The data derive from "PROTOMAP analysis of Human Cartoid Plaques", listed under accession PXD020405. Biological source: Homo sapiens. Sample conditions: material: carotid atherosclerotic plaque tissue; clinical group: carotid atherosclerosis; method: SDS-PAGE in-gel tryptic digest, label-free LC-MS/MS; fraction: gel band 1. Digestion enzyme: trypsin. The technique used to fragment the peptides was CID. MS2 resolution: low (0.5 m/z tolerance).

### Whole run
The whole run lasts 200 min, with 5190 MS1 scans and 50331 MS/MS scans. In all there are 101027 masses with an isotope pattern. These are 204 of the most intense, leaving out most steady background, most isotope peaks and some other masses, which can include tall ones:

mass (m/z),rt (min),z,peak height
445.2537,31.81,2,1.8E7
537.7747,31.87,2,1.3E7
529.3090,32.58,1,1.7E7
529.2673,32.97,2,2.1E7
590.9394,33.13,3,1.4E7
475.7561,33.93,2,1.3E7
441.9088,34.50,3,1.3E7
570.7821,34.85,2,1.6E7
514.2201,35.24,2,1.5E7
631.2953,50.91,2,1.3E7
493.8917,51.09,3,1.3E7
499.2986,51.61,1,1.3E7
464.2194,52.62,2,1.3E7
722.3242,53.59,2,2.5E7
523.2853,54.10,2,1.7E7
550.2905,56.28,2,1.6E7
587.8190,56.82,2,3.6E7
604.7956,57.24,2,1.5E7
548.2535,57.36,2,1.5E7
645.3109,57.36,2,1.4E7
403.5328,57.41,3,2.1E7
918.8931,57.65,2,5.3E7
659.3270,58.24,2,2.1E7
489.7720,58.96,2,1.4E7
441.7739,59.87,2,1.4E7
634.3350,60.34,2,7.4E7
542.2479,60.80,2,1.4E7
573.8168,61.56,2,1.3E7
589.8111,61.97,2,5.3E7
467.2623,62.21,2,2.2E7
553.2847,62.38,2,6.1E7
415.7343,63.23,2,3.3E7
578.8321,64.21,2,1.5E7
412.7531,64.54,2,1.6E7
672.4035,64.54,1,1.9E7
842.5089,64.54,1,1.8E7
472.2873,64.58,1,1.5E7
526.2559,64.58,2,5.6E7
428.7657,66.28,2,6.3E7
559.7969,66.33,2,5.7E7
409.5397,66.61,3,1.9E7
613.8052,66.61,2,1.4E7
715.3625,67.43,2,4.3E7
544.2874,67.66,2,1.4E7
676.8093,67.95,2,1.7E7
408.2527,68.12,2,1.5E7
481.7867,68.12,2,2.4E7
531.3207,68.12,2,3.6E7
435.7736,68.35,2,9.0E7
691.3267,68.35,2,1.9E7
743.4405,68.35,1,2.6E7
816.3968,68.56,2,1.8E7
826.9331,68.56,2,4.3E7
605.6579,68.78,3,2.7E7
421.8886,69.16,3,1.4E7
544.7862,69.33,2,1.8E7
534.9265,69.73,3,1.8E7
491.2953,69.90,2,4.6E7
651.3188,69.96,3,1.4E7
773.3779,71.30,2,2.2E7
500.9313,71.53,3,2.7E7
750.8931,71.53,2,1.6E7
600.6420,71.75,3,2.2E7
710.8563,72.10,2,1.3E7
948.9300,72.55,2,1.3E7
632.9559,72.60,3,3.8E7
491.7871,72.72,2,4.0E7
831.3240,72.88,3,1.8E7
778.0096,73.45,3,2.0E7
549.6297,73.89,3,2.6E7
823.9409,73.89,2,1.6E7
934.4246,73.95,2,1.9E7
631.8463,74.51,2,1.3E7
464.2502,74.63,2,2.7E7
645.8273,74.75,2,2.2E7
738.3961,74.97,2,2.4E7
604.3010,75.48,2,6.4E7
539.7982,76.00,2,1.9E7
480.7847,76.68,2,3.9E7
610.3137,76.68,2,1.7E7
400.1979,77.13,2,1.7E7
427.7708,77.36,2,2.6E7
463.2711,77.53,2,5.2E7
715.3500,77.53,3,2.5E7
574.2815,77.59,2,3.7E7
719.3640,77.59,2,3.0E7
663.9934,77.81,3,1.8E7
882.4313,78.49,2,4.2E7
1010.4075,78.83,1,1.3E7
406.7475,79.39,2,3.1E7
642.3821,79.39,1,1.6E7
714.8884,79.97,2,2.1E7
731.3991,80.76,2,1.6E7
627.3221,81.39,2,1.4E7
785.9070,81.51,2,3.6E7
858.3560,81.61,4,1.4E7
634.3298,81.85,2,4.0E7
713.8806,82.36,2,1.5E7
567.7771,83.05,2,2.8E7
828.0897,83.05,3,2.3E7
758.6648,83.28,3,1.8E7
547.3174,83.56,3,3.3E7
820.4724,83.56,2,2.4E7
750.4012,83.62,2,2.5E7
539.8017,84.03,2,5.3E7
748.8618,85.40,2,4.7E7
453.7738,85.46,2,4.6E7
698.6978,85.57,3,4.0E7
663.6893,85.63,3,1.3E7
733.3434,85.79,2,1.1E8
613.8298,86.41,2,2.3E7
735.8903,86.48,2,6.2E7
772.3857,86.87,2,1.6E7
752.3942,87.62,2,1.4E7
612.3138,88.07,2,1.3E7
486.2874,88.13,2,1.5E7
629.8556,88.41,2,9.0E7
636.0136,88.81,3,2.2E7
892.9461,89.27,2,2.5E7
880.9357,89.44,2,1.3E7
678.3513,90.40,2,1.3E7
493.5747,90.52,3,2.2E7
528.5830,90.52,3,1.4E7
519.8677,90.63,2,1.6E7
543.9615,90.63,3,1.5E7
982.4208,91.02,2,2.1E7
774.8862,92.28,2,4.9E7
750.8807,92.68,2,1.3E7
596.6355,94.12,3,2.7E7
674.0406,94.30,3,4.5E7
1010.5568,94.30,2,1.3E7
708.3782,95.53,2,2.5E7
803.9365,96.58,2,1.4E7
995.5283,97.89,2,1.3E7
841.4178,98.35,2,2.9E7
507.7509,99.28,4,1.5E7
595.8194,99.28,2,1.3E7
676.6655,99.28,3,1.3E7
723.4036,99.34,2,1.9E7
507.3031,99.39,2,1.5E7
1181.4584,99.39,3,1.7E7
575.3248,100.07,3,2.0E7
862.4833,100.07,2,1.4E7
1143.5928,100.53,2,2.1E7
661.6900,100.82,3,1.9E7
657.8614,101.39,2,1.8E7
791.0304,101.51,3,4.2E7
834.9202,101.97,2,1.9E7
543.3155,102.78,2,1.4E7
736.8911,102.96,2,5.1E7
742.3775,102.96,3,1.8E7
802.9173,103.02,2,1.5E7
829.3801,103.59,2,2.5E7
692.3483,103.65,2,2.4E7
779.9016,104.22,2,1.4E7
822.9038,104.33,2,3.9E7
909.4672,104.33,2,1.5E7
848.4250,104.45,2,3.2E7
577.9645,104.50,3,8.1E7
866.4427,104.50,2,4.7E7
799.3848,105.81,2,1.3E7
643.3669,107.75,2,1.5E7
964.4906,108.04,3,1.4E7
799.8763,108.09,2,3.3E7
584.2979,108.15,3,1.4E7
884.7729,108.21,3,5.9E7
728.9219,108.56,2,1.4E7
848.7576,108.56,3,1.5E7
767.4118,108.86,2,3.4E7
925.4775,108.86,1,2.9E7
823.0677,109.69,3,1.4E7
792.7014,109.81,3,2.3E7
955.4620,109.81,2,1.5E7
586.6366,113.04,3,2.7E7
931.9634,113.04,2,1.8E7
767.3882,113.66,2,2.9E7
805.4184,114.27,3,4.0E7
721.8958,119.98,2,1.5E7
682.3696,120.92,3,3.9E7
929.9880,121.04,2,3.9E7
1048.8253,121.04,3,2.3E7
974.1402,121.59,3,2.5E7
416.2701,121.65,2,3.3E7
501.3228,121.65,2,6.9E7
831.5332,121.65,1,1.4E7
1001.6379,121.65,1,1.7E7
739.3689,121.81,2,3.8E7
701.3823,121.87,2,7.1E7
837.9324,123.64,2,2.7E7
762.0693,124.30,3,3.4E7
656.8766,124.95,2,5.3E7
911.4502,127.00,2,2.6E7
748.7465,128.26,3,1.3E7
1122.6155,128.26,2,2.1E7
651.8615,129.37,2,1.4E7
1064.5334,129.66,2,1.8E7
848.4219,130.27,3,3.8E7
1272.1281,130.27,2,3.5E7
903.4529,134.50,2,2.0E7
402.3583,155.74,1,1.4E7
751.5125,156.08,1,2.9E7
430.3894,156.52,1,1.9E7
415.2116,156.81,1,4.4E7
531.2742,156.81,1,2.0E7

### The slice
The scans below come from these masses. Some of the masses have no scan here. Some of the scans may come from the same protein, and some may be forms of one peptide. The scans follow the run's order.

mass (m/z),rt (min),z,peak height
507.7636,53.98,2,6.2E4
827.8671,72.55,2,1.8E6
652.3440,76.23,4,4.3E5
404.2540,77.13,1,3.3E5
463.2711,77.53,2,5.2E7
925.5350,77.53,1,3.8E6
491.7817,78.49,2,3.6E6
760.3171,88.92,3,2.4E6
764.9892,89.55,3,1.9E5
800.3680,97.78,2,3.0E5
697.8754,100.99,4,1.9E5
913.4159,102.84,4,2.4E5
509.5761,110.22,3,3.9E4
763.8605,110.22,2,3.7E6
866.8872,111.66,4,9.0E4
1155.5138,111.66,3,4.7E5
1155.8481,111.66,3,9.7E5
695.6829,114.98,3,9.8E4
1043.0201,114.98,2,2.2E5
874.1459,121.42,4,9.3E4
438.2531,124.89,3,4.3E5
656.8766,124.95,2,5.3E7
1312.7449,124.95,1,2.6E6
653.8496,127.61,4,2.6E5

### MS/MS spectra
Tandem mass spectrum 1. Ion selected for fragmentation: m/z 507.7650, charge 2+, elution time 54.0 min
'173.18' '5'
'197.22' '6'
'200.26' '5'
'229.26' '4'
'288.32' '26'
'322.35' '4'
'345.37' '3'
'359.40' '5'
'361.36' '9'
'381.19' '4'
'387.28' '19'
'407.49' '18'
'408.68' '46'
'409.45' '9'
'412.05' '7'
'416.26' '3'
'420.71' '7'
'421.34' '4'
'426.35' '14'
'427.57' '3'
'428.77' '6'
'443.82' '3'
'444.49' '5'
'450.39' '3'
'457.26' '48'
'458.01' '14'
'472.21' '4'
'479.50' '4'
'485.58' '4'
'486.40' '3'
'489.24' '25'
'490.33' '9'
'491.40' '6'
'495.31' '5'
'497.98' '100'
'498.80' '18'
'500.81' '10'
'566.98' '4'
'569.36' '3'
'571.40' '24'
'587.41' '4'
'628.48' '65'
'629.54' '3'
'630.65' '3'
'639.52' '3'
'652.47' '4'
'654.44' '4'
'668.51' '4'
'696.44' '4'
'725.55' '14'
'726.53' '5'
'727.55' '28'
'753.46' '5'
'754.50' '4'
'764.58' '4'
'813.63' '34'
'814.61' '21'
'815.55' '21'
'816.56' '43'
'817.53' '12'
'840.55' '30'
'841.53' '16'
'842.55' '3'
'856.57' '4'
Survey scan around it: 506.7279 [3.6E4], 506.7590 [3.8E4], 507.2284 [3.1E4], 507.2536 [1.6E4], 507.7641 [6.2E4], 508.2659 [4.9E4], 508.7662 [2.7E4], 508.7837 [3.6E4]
Ranked matches:
1. TGEVGPLGER - 0.99
Protein: Collagen alpha-3(V) chain (COL5A3, P25940)
Annotated peaks: {"288.32": "b(3)", "359.40": "a(4)", "361.36": "y(3)", "387.28": "b(4)", "426.35": "b(5)-H2O", "457.26": "y(9)++", "571.40": "y(5)", "628.48": "y(6)", "629.54": "y(6) M+1", "654.44": "b(7)", "727.55": "y(7)", "840.55": "b(9)", "841.53": "b(9) M+1", "856.57": "y(8)"}

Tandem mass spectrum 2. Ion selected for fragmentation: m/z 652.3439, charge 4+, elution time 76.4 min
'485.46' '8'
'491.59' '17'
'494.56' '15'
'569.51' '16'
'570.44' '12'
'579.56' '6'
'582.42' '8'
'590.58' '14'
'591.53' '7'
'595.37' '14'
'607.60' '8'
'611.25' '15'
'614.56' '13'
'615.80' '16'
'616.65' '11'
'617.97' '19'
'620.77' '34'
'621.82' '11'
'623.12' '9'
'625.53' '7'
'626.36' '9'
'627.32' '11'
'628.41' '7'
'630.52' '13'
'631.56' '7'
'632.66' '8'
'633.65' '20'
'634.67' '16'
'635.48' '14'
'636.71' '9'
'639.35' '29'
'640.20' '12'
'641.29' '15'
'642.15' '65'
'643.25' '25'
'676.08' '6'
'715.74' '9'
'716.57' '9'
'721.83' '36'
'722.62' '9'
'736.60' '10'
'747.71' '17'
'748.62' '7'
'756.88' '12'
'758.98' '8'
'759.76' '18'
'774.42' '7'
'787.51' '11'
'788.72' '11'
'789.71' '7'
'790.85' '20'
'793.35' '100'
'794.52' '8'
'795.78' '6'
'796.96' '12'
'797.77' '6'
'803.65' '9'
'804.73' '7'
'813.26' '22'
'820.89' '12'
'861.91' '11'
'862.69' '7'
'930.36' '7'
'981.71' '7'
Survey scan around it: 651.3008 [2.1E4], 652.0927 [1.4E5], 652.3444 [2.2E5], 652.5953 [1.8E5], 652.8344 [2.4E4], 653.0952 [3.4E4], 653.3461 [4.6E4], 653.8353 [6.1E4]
Ranked matches:
1. TQ[Deamidated]TIHSTYSHQQVIPHVYPVAAK - 0.55
2. TQTIHSTYSHQ[Deamidated]QVIPHVYPVAAK - 0.25
3. TQTIHSTYSHQQ[Deamidated]VIPHVYPVAAK - 0.10
4. TQTIHSTYSHQQVIPHVYPVAAK as its M+1 isotope - 0.05
Protein: Latent-transforming growth factor beta-binding protein 1 (LTBP1, Q14766)
Annotated peaks under the best match: {"485.46": "y(5)", "582.42": "b(5)", "620.77": "b(16)+++", "721.83": "y(19)+++", "756.88": "b(13)++", "861.91": "b(15)++", "930.36": "b(16)++", "981.71": "y(9)"}

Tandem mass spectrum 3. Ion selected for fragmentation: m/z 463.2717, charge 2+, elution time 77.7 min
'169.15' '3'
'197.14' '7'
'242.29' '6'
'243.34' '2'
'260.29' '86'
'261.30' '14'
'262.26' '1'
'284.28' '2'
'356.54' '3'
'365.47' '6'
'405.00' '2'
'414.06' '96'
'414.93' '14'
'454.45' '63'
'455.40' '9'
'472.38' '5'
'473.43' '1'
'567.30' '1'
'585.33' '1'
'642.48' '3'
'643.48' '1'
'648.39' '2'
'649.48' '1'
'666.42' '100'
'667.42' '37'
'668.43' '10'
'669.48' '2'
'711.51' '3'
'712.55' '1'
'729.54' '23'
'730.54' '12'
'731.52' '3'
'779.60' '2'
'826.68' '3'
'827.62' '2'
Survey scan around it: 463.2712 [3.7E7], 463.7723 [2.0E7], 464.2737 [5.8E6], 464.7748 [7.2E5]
Ranked matches:
1. VPSGLPDLK - 0.99
Protein: Biglycan (BGN, P21810)
Annotated peaks: {"169.15": "a(2)", "197.14": "b(2)", "242.29": "y(2)-H2O", "260.29": "y(2)", "284.28": "b(3)", "365.47": "y(7)++", "414.06": "y(8)++", "472.38": "y(4)", "473.43": "y(4) M+1", "642.48": "y(6)", "643.48": "y(6) M+1", "648.39": "b(7)-H2O", "649.48": "b(7)-H2O M+1", "666.42": "b(7)", "667.42": "b(7) M+1", "711.51": "y(7)-H2O", "729.54": "y(7)", "730.54": "y(7) M+1", "826.68": "y(8)", "827.62": "y(8) M+1"}

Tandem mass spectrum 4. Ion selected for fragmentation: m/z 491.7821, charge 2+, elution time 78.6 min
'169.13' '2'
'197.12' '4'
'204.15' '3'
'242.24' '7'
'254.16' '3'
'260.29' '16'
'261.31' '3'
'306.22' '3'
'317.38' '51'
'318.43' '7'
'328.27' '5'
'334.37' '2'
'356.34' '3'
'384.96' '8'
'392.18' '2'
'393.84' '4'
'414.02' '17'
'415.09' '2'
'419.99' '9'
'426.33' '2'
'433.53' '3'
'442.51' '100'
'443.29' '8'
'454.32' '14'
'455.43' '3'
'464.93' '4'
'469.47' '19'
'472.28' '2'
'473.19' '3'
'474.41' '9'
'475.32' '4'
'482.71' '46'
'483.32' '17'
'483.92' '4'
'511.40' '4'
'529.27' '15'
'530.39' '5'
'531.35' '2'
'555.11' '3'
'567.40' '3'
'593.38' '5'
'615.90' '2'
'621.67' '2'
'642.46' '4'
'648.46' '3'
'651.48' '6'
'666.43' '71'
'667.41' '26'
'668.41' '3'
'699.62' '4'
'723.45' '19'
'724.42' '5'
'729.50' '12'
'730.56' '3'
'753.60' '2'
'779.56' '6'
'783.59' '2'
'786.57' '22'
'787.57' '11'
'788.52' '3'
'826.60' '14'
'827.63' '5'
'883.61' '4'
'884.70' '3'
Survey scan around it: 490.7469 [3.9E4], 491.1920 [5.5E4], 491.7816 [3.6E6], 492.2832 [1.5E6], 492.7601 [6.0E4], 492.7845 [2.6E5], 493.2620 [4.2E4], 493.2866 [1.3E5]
Ranked matches: no peptide assigned

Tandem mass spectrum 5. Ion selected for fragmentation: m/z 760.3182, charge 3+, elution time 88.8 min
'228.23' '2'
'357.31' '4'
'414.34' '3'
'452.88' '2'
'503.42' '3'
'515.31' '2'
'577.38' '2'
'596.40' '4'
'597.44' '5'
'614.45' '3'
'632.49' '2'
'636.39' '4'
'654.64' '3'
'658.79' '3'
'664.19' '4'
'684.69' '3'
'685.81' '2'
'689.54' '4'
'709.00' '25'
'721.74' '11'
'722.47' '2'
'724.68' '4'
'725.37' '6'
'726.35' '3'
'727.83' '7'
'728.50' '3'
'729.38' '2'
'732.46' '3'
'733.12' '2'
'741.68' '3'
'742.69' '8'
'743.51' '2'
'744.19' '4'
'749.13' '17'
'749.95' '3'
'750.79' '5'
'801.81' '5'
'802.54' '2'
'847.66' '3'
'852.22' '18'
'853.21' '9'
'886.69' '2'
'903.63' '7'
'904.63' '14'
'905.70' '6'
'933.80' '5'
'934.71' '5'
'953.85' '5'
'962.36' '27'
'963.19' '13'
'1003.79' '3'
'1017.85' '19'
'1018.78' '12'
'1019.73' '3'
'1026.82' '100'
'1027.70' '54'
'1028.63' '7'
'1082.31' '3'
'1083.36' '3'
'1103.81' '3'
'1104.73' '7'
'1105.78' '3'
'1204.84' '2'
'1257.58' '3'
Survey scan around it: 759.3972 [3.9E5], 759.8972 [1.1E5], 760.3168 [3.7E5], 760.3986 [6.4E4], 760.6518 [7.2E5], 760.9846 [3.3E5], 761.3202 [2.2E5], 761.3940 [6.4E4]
Ranked matches:
1. VQEGYTC[Carbamidomethyl]DC[Carbamidomethyl]FDGYHLDTAK - 0.99
Protein: Latent-transforming growth factor beta-binding protein 1 (LTBP1, Q14766)
Annotated peaks: {"228.23": "b(2)", "357.31": "b(3)", "414.34": "b(4)", "577.38": "b(5)", "852.22": "y(14)++", "904.63": "y(8)", "905.70": "y(8) M+1", "962.36": "y(16)++", "1017.85": "y(17)-H2O++ or y(17)-NH3++", "1026.82": "y(17)++"}

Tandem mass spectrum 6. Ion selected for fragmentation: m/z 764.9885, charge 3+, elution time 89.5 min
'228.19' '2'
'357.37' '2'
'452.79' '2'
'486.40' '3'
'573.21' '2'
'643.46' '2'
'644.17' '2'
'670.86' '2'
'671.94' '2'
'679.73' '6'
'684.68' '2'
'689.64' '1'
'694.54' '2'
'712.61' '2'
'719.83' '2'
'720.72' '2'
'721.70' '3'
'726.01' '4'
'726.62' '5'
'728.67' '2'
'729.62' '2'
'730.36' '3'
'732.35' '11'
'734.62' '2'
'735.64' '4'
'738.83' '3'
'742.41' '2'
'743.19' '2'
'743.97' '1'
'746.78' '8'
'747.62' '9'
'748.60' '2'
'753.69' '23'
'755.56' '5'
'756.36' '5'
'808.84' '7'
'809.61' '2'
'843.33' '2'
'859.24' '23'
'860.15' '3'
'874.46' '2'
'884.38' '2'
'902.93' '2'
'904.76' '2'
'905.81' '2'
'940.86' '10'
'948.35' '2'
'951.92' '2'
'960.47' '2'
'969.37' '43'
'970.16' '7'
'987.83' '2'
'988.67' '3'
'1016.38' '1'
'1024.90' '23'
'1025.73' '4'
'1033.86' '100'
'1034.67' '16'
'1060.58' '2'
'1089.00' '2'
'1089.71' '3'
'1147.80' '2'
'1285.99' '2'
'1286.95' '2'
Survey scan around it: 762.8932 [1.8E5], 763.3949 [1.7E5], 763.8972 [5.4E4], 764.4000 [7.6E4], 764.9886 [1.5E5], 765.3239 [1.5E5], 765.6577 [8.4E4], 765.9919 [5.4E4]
Ranked matches:
1. VQEGYTC[Propionamide]DC[Carbamidomethyl]FDGYHLDTAK - 0.35
Protein: Latent-transforming growth factor beta-binding protein 1 (LTBP1, Q14766), if the peptide is right
Annotated peaks: {"732.35": "y(18)+++", "859.24": "y(14)++", "940.86": "y(15)++", "969.37": "y(16)++", "987.83": "b(16)++", "1024.90": "y(17)-NH3++ or y(17)-H2O++", "1033.86": "y(17)++"}

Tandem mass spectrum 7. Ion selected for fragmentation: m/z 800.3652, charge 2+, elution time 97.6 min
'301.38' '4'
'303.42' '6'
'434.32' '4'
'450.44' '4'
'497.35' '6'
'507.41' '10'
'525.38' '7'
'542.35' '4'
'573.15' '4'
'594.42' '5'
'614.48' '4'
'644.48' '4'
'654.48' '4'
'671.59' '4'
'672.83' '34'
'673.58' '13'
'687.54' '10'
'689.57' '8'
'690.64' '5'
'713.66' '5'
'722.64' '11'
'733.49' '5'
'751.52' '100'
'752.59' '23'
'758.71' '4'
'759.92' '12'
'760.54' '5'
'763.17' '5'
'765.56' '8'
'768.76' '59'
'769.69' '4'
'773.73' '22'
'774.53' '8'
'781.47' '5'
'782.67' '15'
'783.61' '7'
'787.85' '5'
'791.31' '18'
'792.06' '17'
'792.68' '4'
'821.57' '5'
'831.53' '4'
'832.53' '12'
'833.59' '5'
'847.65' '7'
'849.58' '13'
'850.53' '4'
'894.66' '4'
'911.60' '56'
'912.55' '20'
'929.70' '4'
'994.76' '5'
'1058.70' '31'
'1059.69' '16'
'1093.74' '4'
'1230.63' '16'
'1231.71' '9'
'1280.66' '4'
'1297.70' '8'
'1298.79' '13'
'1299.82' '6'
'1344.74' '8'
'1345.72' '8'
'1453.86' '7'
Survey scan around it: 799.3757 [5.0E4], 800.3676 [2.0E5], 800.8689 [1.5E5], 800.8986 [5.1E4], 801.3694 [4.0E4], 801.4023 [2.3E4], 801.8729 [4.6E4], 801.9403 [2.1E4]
Ranked matches:
1. VGVND[Carbamidomethyl]FC[Carbamidomethyl]PM[Oxidation]GFGVK - 0.80
2. VGVND[Carbamidomethyl]FC[Carbamidomethyl]P[Oxidation]MGFGVK - 0.10
Protein: Biglycan (BGN, P21810)
Annotated peaks under the best match: {"303.42": "y(3)", "450.44": "y(4)", "507.41": "y(5)", "525.38": "b(5)-NH3", "542.35": "b(5)", "654.48": "y(6)", "671.59": "b(6)-H2O", "672.83": "y(11)++", "689.57": "b(6)", "690.64": "b(6) M+1", "722.64": "y(12)++", "733.49": "y(7)-H2O", "751.52": "y(7)", "752.59": "y(7) M+1", "791.31": "precursor-H2O++", "821.57": "a(7)", "831.53": "b(7)-H2O", "832.53": "b(7)-NH3", "833.59": "b(7)-NH3 M+1", "849.58": "b(7)", "850.53": "b(7) M+1", "894.66": "y(8)-NH3", "911.60": "y(8)", "912.55": "y(8) M+1", "1058.70": "y(9)", "1059.69": "y(9) M+1", "1093.74": "b(9)", "1230.63": "y(10)", "1231.71": "y(10) M+1", "1280.66": "b(11)-NH3", "1297.70": "b(11)", "1344.74": "y(11)", "1345.72": "y(11) M+1", "1453.86": "b(13)"}

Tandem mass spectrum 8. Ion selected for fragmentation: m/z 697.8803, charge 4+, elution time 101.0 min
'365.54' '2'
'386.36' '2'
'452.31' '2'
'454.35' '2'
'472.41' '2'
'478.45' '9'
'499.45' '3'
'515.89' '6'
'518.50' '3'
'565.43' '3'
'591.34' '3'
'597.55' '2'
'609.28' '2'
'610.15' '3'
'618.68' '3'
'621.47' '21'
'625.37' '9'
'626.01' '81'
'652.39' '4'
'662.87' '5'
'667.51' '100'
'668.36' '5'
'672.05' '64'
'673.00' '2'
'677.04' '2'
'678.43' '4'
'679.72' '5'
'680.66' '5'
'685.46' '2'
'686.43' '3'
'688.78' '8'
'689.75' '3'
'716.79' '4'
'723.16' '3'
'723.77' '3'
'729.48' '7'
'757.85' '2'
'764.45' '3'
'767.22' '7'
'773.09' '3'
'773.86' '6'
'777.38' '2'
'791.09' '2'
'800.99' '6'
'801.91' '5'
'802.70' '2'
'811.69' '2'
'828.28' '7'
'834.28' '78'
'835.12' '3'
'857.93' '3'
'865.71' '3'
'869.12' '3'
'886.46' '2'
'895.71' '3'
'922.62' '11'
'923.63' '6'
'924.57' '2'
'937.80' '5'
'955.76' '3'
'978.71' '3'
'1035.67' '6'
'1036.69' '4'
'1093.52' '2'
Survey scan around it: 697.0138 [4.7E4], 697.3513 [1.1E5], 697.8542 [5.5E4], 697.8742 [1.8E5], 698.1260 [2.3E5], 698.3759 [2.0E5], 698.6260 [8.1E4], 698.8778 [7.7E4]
Ranked matches: unassigned

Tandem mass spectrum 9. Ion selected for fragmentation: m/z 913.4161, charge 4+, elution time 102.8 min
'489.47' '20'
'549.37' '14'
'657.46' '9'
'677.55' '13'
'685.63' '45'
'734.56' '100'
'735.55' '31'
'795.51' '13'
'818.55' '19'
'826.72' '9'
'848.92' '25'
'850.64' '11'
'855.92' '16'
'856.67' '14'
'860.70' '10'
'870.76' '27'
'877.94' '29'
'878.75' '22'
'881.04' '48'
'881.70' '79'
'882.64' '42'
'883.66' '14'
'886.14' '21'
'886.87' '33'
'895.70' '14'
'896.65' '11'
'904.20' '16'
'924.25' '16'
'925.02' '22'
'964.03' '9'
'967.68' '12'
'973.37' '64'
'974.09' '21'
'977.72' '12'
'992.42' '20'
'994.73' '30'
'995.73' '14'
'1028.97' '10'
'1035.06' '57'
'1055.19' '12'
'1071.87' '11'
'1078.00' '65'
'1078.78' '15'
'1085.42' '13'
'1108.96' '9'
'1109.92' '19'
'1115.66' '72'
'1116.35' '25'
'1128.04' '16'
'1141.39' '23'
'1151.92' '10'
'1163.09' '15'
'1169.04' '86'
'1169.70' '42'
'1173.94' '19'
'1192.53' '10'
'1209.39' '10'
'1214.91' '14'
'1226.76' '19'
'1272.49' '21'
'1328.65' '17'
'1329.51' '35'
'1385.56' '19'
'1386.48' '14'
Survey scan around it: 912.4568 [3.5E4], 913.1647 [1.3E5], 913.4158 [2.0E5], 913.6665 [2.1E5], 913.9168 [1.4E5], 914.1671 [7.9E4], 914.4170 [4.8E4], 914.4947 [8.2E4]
Ranked matches:
1. GKGFVPAGESSSEAGGEN[Deamidated]YKDADEC[Carbamidomethyl]LLFGQEIC[Carbamidomethyl]K - 0.70
2. GKGFVPAGESSSEAGGENYKDADEC[Carbamidomethyl]LLFGQEIC[Carbamidomethyl]K as its M+1 isotope - 0.05
Protein: Latent-transforming growth factor beta-binding protein 1 (LTBP1, Q14766), if the peptide is right
Annotated peaks under the best match: {"489.47": "b(5)", "549.37": "y(4)", "657.46": "b(7)", "677.55": "y(5)", "734.56": "y(6)", "735.55": "y(6) M+1", "881.70": "y(7)", "882.64": "y(7) M+1", "886.87": "b(26)+++", "973.37": "b(28)+++", "977.72": "b(20)++ or y(8)-NH3", "994.73": "y(8)", "995.73": "y(8) M+1", "1035.06": "b(21)++ or b(30)+++", "1055.19": "y(29)+++", "1078.00": "b(31)+++", "1115.66": "b(32)+++", "1128.04": "b(23)++", "1169.04": "b(33)+++", "1329.51": "b(26)++"}

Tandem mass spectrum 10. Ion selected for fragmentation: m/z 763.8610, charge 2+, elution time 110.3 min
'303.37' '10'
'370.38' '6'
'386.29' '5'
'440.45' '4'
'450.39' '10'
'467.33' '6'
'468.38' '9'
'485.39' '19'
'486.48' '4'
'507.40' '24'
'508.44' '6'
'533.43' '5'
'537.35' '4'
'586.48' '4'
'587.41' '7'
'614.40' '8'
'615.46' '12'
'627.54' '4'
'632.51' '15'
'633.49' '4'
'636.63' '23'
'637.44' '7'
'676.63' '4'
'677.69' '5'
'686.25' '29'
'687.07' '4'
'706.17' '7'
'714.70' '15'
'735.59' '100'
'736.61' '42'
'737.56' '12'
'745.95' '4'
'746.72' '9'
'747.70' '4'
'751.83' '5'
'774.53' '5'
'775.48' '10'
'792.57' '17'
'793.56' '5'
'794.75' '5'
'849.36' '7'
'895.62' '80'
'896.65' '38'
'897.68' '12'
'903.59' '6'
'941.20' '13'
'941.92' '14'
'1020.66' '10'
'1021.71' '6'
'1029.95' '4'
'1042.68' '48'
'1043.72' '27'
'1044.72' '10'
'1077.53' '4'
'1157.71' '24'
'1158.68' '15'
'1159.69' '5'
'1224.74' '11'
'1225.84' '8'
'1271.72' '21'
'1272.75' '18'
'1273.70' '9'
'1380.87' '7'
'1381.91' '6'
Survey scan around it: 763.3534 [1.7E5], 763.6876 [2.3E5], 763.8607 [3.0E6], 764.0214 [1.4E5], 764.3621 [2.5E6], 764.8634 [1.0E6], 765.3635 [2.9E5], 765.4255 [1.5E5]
Ranked matches:
1. VGVNDFC[Carbamidomethyl]PMGFGVK - 0.99
Protein: Biglycan (BGN, P21810)
Annotated peaks: {"303.37": "y(3)", "370.38": "b(4)", "450.39": "y(4)", "467.33": "b(5)-H2O", "468.38": "b(5)-NH3", "485.39": "b(5)", "486.48": "b(5) M+1", "507.40": "y(5)", "508.44": "y(5) M+1", "614.40": "b(6)-H2O", "615.46": "b(6)-NH3", "632.51": "b(6)", "633.49": "b(6) M+1", "636.63": "y(11)++", "686.25": "y(12)++", "714.70": "y(13)++", "735.59": "y(7)", "736.61": "y(7) M+1", "774.53": "b(7)-H2O", "775.48": "b(7)-NH3", "792.57": "b(7)", "793.56": "b(7) M+1", "895.62": "y(8)", "896.65": "y(8) M+1", "1020.66": "b(9)", "1021.71": "b(9) M+1", "1042.68": "y(9)", "1043.72": "y(9) M+1", "1077.53": "b(10)", "1157.71": "y(10)", "1158.68": "y(10) M+1", "1224.74": "b(11)", "1225.84": "b(11) M+1", "1271.72": "y(11)", "1272.75": "y(11) M+1", "1380.87": "b(13)", "1381.91": "b(13) M+1"}

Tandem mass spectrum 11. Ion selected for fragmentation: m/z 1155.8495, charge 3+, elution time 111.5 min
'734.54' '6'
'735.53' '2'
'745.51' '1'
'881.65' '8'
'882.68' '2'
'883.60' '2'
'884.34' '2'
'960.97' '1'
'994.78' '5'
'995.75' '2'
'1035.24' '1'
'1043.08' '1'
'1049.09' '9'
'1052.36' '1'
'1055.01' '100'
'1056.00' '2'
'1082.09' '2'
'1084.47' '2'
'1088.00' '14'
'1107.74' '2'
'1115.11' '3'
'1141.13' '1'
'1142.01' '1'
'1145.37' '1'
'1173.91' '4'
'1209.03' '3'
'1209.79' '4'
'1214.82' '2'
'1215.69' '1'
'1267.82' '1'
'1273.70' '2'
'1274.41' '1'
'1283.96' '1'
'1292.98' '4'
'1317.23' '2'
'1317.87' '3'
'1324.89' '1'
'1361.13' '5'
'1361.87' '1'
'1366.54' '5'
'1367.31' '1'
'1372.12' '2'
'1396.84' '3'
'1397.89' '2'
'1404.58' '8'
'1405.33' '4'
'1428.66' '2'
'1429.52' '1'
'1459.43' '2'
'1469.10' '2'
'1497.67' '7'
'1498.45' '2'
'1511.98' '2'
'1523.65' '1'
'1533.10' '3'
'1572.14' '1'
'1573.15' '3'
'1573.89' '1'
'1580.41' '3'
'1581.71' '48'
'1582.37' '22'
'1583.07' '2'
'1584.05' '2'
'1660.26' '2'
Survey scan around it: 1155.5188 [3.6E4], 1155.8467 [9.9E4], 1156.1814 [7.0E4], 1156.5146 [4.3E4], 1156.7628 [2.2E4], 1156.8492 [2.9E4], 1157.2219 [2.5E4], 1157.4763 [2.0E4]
Ranked matches:
1. GFVPAGESSSEAGGEN[Deamidated]YKDADEC[Carbamidomethyl]LLFGQEIC[Carbamidomethyl]K - 0.70
Protein: Latent-transforming growth factor beta-binding protein 1 (LTBP1, Q14766), if the peptide is right
Annotated peaks: {"734.54": "y(6)", "735.53": "y(6) M+1", "881.65": "y(7)", "882.68": "y(7) M+1", "994.78": "y(8)", "995.75": "y(8) M+1", "1049.09": "y(29)-H2O+++", "1055.01": "y(29)+++", "1088.00": "y(30)+++", "1209.79": "y(21)++", "1317.87": "y(23)++", "1361.13": "y(24)++", "1396.84": "y(11)", "1397.89": "y(11) M+1", "1404.58": "y(25)++", "1497.67": "y(27)++", "1580.41": "b(30)++", "1581.71": "y(29)++"}

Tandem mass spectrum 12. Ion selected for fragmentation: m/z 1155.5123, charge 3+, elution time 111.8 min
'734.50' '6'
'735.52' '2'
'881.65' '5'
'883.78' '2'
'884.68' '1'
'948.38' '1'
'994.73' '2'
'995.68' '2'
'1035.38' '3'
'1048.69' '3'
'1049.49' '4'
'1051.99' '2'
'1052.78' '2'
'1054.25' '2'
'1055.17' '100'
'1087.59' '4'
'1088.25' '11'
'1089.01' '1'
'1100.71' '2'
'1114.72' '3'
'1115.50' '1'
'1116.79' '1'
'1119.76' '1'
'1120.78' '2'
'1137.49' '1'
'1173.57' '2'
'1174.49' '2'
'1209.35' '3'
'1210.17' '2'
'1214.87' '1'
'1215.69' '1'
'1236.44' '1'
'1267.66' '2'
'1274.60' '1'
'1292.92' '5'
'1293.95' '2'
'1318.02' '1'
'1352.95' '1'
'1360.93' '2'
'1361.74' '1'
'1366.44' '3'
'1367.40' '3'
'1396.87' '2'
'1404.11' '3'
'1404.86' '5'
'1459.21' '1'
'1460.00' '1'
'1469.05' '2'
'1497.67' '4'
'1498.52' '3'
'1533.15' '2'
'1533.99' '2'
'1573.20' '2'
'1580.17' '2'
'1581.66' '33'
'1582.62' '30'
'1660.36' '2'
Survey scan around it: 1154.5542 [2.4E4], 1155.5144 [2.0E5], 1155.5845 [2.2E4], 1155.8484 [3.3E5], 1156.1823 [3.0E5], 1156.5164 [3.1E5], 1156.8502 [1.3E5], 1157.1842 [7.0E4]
Ranked matches:
1. GFVPAGESSSEAGGENYKDADEC[Carbamidomethyl]LLFGQEIC[Carbamidomethyl]K - 0.99
Protein: Latent-transforming growth factor beta-binding protein 1 (LTBP1, Q14766)
Annotated peaks: {"734.50": "y(6)", "735.52": "y(6) M+1", "881.65": "y(7)", "994.73": "y(8)", "1035.38": "b(21)++", "1048.69": "b(11)", "1209.35": "y(21)++", "1267.66": "y(10)", "1292.92": "b(25)++", "1366.44": "b(26)++", "1404.11": "y(25)++", "1581.66": "y(29)++"}

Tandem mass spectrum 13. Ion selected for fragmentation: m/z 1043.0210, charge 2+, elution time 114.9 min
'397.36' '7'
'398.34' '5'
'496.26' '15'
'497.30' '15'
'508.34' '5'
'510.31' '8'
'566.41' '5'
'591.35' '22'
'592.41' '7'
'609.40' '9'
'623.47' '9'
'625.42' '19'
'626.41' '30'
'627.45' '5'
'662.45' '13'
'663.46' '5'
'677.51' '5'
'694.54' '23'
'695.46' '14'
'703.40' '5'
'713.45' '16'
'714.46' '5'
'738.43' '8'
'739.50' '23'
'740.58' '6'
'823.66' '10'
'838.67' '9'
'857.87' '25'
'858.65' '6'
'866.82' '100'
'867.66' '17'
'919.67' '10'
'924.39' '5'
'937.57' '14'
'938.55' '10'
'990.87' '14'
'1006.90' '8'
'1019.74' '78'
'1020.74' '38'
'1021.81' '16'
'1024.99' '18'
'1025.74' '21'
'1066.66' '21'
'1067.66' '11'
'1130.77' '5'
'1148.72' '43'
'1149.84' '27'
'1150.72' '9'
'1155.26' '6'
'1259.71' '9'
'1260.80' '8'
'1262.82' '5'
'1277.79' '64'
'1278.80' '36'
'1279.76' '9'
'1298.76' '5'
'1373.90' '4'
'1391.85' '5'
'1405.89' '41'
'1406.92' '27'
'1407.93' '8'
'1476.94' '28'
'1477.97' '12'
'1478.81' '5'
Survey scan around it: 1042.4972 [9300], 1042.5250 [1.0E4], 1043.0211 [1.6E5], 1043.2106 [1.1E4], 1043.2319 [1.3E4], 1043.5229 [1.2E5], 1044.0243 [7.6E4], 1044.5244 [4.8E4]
Ranked matches:
1. C[Pyro-carbamidomethyl]PLPGTAKEEPVEALTFSR - 0.70
Protein: a variant or close relative of Latent-transforming growth factor beta-binding protein 1 (LTBP1, Q14766), if the peptide is right
Annotated peaks: {"508.34": "b(5)", "510.31": "y(4)", "591.35": "b(6)-H2O", "609.40": "b(6)", "623.47": "y(5)", "662.45": "b(7)-H2O", "677.51": "y(6)-NH3", "694.54": "y(6)", "695.46": "y(6) M+1", "823.66": "y(7)", "866.82": "y(16)++", "919.67": "b(9)-H2O", "937.57": "b(9)", "938.55": "b(9) M+1", "1019.74": "y(9)", "1020.74": "y(9) M+1", "1066.66": "b(10)", "1067.66": "b(10) M+1", "1130.77": "y(10)-H2O", "1148.72": "y(10)", "1149.84": "y(10) M+1", "1259.71": "y(11)-H2O", "1262.82": "b(12)", "1277.79": "y(11)", "1278.80": "y(11) M+1", "1373.90": "b(13)-H2O", "1391.85": "b(13)", "1405.89": "y(12)", "1406.92": "y(12) M+1", "1476.94": "y(13)", "1477.97": "y(13) M+1"}

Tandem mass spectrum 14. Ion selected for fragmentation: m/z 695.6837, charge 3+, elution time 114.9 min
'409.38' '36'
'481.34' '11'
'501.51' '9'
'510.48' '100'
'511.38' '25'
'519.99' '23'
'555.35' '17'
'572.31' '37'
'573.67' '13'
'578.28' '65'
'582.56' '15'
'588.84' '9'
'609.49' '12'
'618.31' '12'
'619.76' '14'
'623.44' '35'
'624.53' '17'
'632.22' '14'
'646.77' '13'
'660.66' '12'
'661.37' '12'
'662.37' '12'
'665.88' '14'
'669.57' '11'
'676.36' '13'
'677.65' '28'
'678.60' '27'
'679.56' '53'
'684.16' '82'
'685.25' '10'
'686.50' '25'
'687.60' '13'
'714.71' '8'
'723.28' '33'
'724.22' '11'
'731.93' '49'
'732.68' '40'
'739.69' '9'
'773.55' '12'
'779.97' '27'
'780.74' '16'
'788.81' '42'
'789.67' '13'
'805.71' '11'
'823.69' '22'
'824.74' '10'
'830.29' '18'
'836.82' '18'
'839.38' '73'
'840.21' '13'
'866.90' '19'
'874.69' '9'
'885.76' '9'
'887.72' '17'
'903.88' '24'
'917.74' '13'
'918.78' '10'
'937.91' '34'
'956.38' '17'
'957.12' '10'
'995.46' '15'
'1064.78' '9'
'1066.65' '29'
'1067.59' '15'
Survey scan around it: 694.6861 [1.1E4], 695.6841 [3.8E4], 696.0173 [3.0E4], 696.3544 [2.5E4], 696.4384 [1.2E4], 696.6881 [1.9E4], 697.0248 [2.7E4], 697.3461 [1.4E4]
Ranked matches:
1. C[Pyro-carbamidomethyl]PLPGTAKEEPVEALTFSR - 0.65
Protein: a variant or close relative of Latent-transforming growth factor beta-binding protein 1 (LTBP1, Q14766), if the peptide is right
Annotated peaks: {"409.38": "y(3)", "510.48": "y(4) or y(9)++", "578.28": "y(16)+++", "582.56": "b(11)++", "609.49": "b(6)", "623.44": "y(5)", "624.53": "y(5) M+1", "632.22": "b(12)++", "731.93": "b(14)++", "788.81": "b(15)++", "823.69": "y(7)", "824.74": "y(7) M+1", "839.38": "b(16)++", "866.90": "y(16)++", "956.38": "b(18)++", "1066.65": "b(10)", "1067.59": "b(10) M+1"}

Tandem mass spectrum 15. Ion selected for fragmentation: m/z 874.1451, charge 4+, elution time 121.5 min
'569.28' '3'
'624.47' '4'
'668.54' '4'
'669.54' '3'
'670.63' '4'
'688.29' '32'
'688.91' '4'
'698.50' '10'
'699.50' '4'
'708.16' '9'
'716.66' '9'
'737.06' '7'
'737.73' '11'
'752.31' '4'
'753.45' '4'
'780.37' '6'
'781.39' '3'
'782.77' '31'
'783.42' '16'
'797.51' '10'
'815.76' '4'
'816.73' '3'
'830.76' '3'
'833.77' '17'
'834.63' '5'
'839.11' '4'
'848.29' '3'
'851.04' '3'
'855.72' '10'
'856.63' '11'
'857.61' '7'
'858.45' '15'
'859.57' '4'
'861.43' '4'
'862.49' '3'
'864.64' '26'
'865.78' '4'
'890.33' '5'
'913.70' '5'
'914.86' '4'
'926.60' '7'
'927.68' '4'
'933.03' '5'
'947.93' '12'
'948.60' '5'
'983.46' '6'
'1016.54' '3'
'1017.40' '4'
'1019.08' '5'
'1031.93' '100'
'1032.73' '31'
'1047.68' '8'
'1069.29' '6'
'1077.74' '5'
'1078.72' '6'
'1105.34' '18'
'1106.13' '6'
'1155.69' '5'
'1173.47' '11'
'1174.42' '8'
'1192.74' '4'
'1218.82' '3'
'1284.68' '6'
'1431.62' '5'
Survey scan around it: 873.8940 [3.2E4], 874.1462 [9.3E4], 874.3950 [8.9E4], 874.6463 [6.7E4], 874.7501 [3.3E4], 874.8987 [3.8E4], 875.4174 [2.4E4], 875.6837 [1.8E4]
Ranked matches: not identified

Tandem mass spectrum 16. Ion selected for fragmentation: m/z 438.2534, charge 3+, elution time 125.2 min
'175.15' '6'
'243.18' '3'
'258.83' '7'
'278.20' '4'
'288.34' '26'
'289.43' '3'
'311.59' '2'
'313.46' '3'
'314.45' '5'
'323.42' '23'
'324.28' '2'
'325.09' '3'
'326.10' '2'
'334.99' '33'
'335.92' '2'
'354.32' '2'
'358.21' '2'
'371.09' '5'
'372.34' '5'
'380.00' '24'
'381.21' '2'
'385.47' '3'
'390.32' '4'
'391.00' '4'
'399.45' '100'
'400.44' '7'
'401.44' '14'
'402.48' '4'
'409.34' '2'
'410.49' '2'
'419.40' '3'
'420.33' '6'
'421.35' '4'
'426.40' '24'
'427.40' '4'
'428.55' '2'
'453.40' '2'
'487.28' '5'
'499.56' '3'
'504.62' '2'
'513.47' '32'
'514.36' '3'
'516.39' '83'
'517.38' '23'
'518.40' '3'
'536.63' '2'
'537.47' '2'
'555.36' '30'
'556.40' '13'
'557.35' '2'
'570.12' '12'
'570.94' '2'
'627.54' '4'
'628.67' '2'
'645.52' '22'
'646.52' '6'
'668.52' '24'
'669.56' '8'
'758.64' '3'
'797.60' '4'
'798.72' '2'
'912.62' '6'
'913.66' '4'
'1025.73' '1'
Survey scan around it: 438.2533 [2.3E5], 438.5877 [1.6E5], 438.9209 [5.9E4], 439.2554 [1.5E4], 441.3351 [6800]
Ranked matches:
1. IQAIELEDLLR - 0.99
Protein: Biglycan (BGN, P21810)
Annotated peaks: {"175.15": "y(1)", "258.83": "y(4)++", "288.34": "y(2)", "323.42": "y(5)++", "334.99": "b(6)++", "380.00": "y(6)++", "390.32": "b(7)-H2O++", "399.45": "b(7)++", "401.44": "y(3)", "402.48": "y(3) M+1", "426.40": "b(4)", "427.40": "b(4) M+1", "513.47": "b(9)++", "516.39": "y(4)", "517.38": "y(4) M+1", "555.36": "b(5)", "556.40": "b(5) M+1", "570.12": "b(10)++", "645.52": "y(5)", "646.52": "y(5) M+1", "668.52": "b(6)", "669.56": "b(6) M+1", "758.64": "y(6)", "797.60": "b(7)", "798.72": "b(7) M+1", "912.62": "b(8)", "913.66": "b(8) M+1", "1025.73": "b(9)"}

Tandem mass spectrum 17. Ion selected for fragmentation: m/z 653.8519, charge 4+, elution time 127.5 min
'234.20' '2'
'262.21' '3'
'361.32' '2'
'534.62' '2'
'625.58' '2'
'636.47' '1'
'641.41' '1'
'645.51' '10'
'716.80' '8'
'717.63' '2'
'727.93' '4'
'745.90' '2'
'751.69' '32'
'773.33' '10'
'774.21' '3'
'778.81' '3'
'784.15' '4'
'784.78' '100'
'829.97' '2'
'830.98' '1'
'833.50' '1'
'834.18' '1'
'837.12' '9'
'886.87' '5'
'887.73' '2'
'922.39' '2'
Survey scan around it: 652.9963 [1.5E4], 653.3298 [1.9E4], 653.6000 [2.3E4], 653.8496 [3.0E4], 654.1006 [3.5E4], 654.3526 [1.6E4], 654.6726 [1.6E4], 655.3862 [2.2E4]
Ranked matches:
1. [Formyl]-GDTGPKGEKGHIGLIGLIGPPGEAGEK - 0.25
Protein: Collagen alpha-3(V) chain (COL5A3, P25940), if the peptide is right
Annotated peaks: {"534.62": "y(11)++", "773.33": "b(16)++", "784.78": "y(8)", "837.12": "y(26)-H2O+++", "886.87": "b(18)++", "922.39": "y(19)++"}

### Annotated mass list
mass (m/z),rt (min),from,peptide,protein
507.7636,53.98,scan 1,TGEVGPLGER,COL5A3
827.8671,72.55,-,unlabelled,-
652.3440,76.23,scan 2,TQ[Deamidated]TIHSTYSHQQVIPHVYPVAAK (modification uncertain),LTBP1
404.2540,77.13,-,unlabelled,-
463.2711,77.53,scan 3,VPSGLPDLK,BGN
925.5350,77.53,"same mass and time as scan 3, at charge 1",VPSGLPDLK,BGN
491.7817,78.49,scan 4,unlabelled,-
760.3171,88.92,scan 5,VQEGYTC[Carbamidomethyl]DC[Carbamidomethyl]FDGYHLDTAK,LTBP1
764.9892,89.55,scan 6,VQEGYTC[Propionamide]DC[Carbamidomethyl]FDGYHLDTAK (only a guess),"LTBP1, if the peptide is right"
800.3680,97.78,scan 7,VGVND[Carbamidomethyl]FC[Carbamidomethyl]PM[Oxidation]GFGVK (site uncertain),BGN
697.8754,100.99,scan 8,unlabelled,-
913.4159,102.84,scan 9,GKGFVPAGESSSEAGGEN[Deamidated]YKDADEC[Carbamidomethyl]LLFGQEIC[Carbamidomethyl]K (uncertain),"LTBP1, if the peptide is right"
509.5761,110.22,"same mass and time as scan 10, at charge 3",VGVNDFC[Carbamidomethyl]PMGFGVK,BGN
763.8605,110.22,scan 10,VGVNDFC[Carbamidomethyl]PMGFGVK,BGN
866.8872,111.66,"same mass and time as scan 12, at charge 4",GFVPAGESSSEAGGENYKDADEC[Carbamidomethyl]LLFGQEIC[Carbamidomethyl]K,LTBP1
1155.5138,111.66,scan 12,GFVPAGESSSEAGGENYKDADEC[Carbamidomethyl]LLFGQEIC[Carbamidomethyl]K,LTBP1
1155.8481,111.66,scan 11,GFVPAGESSSEAGGEN[Deamidated]YKDADEC[Carbamidomethyl]LLFGQEIC[Carbamidomethyl]K (uncertain),"LTBP1, if the peptide is right"
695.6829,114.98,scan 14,C[Pyro-carbamidomethyl]PLPGTAKEEPVEALTFSR (uncertain),"a variant or close relative of LTBP1, if the peptide is right"
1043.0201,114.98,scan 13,C[Pyro-carbamidomethyl]PLPGTAKEEPVEALTFSR (uncertain),"a variant or close relative of LTBP1, if the peptide is right"
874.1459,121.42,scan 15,unlabelled,-
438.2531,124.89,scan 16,IQAIELEDLLR,BGN
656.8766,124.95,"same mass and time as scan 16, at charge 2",IQAIELEDLLR,BGN
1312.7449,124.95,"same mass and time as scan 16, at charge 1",IQAIELEDLLR,BGN
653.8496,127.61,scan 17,[Formyl]-GDTGPKGEKGHIGLIGLIGPPGEAGEK (only a guess),"COL5A3, if the peptide is right"

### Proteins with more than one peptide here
- Scans 2, 5 and 12: 3 peptides of Latent-transforming growth factor beta-binding protein 1 (LTBP1, Q14766). These scans cover residues 531-553, 1406-1437 and 1639-1657 of its 1721 residues. Scans 6, 9, 11, 13 and 14 may belong here too.
- Scans 3, 7, 10 and 16: 3 peptides of Biglycan (BGN, P21810). These scans cover residues 241-251, 292-300 and 315-328 of its 368 residues.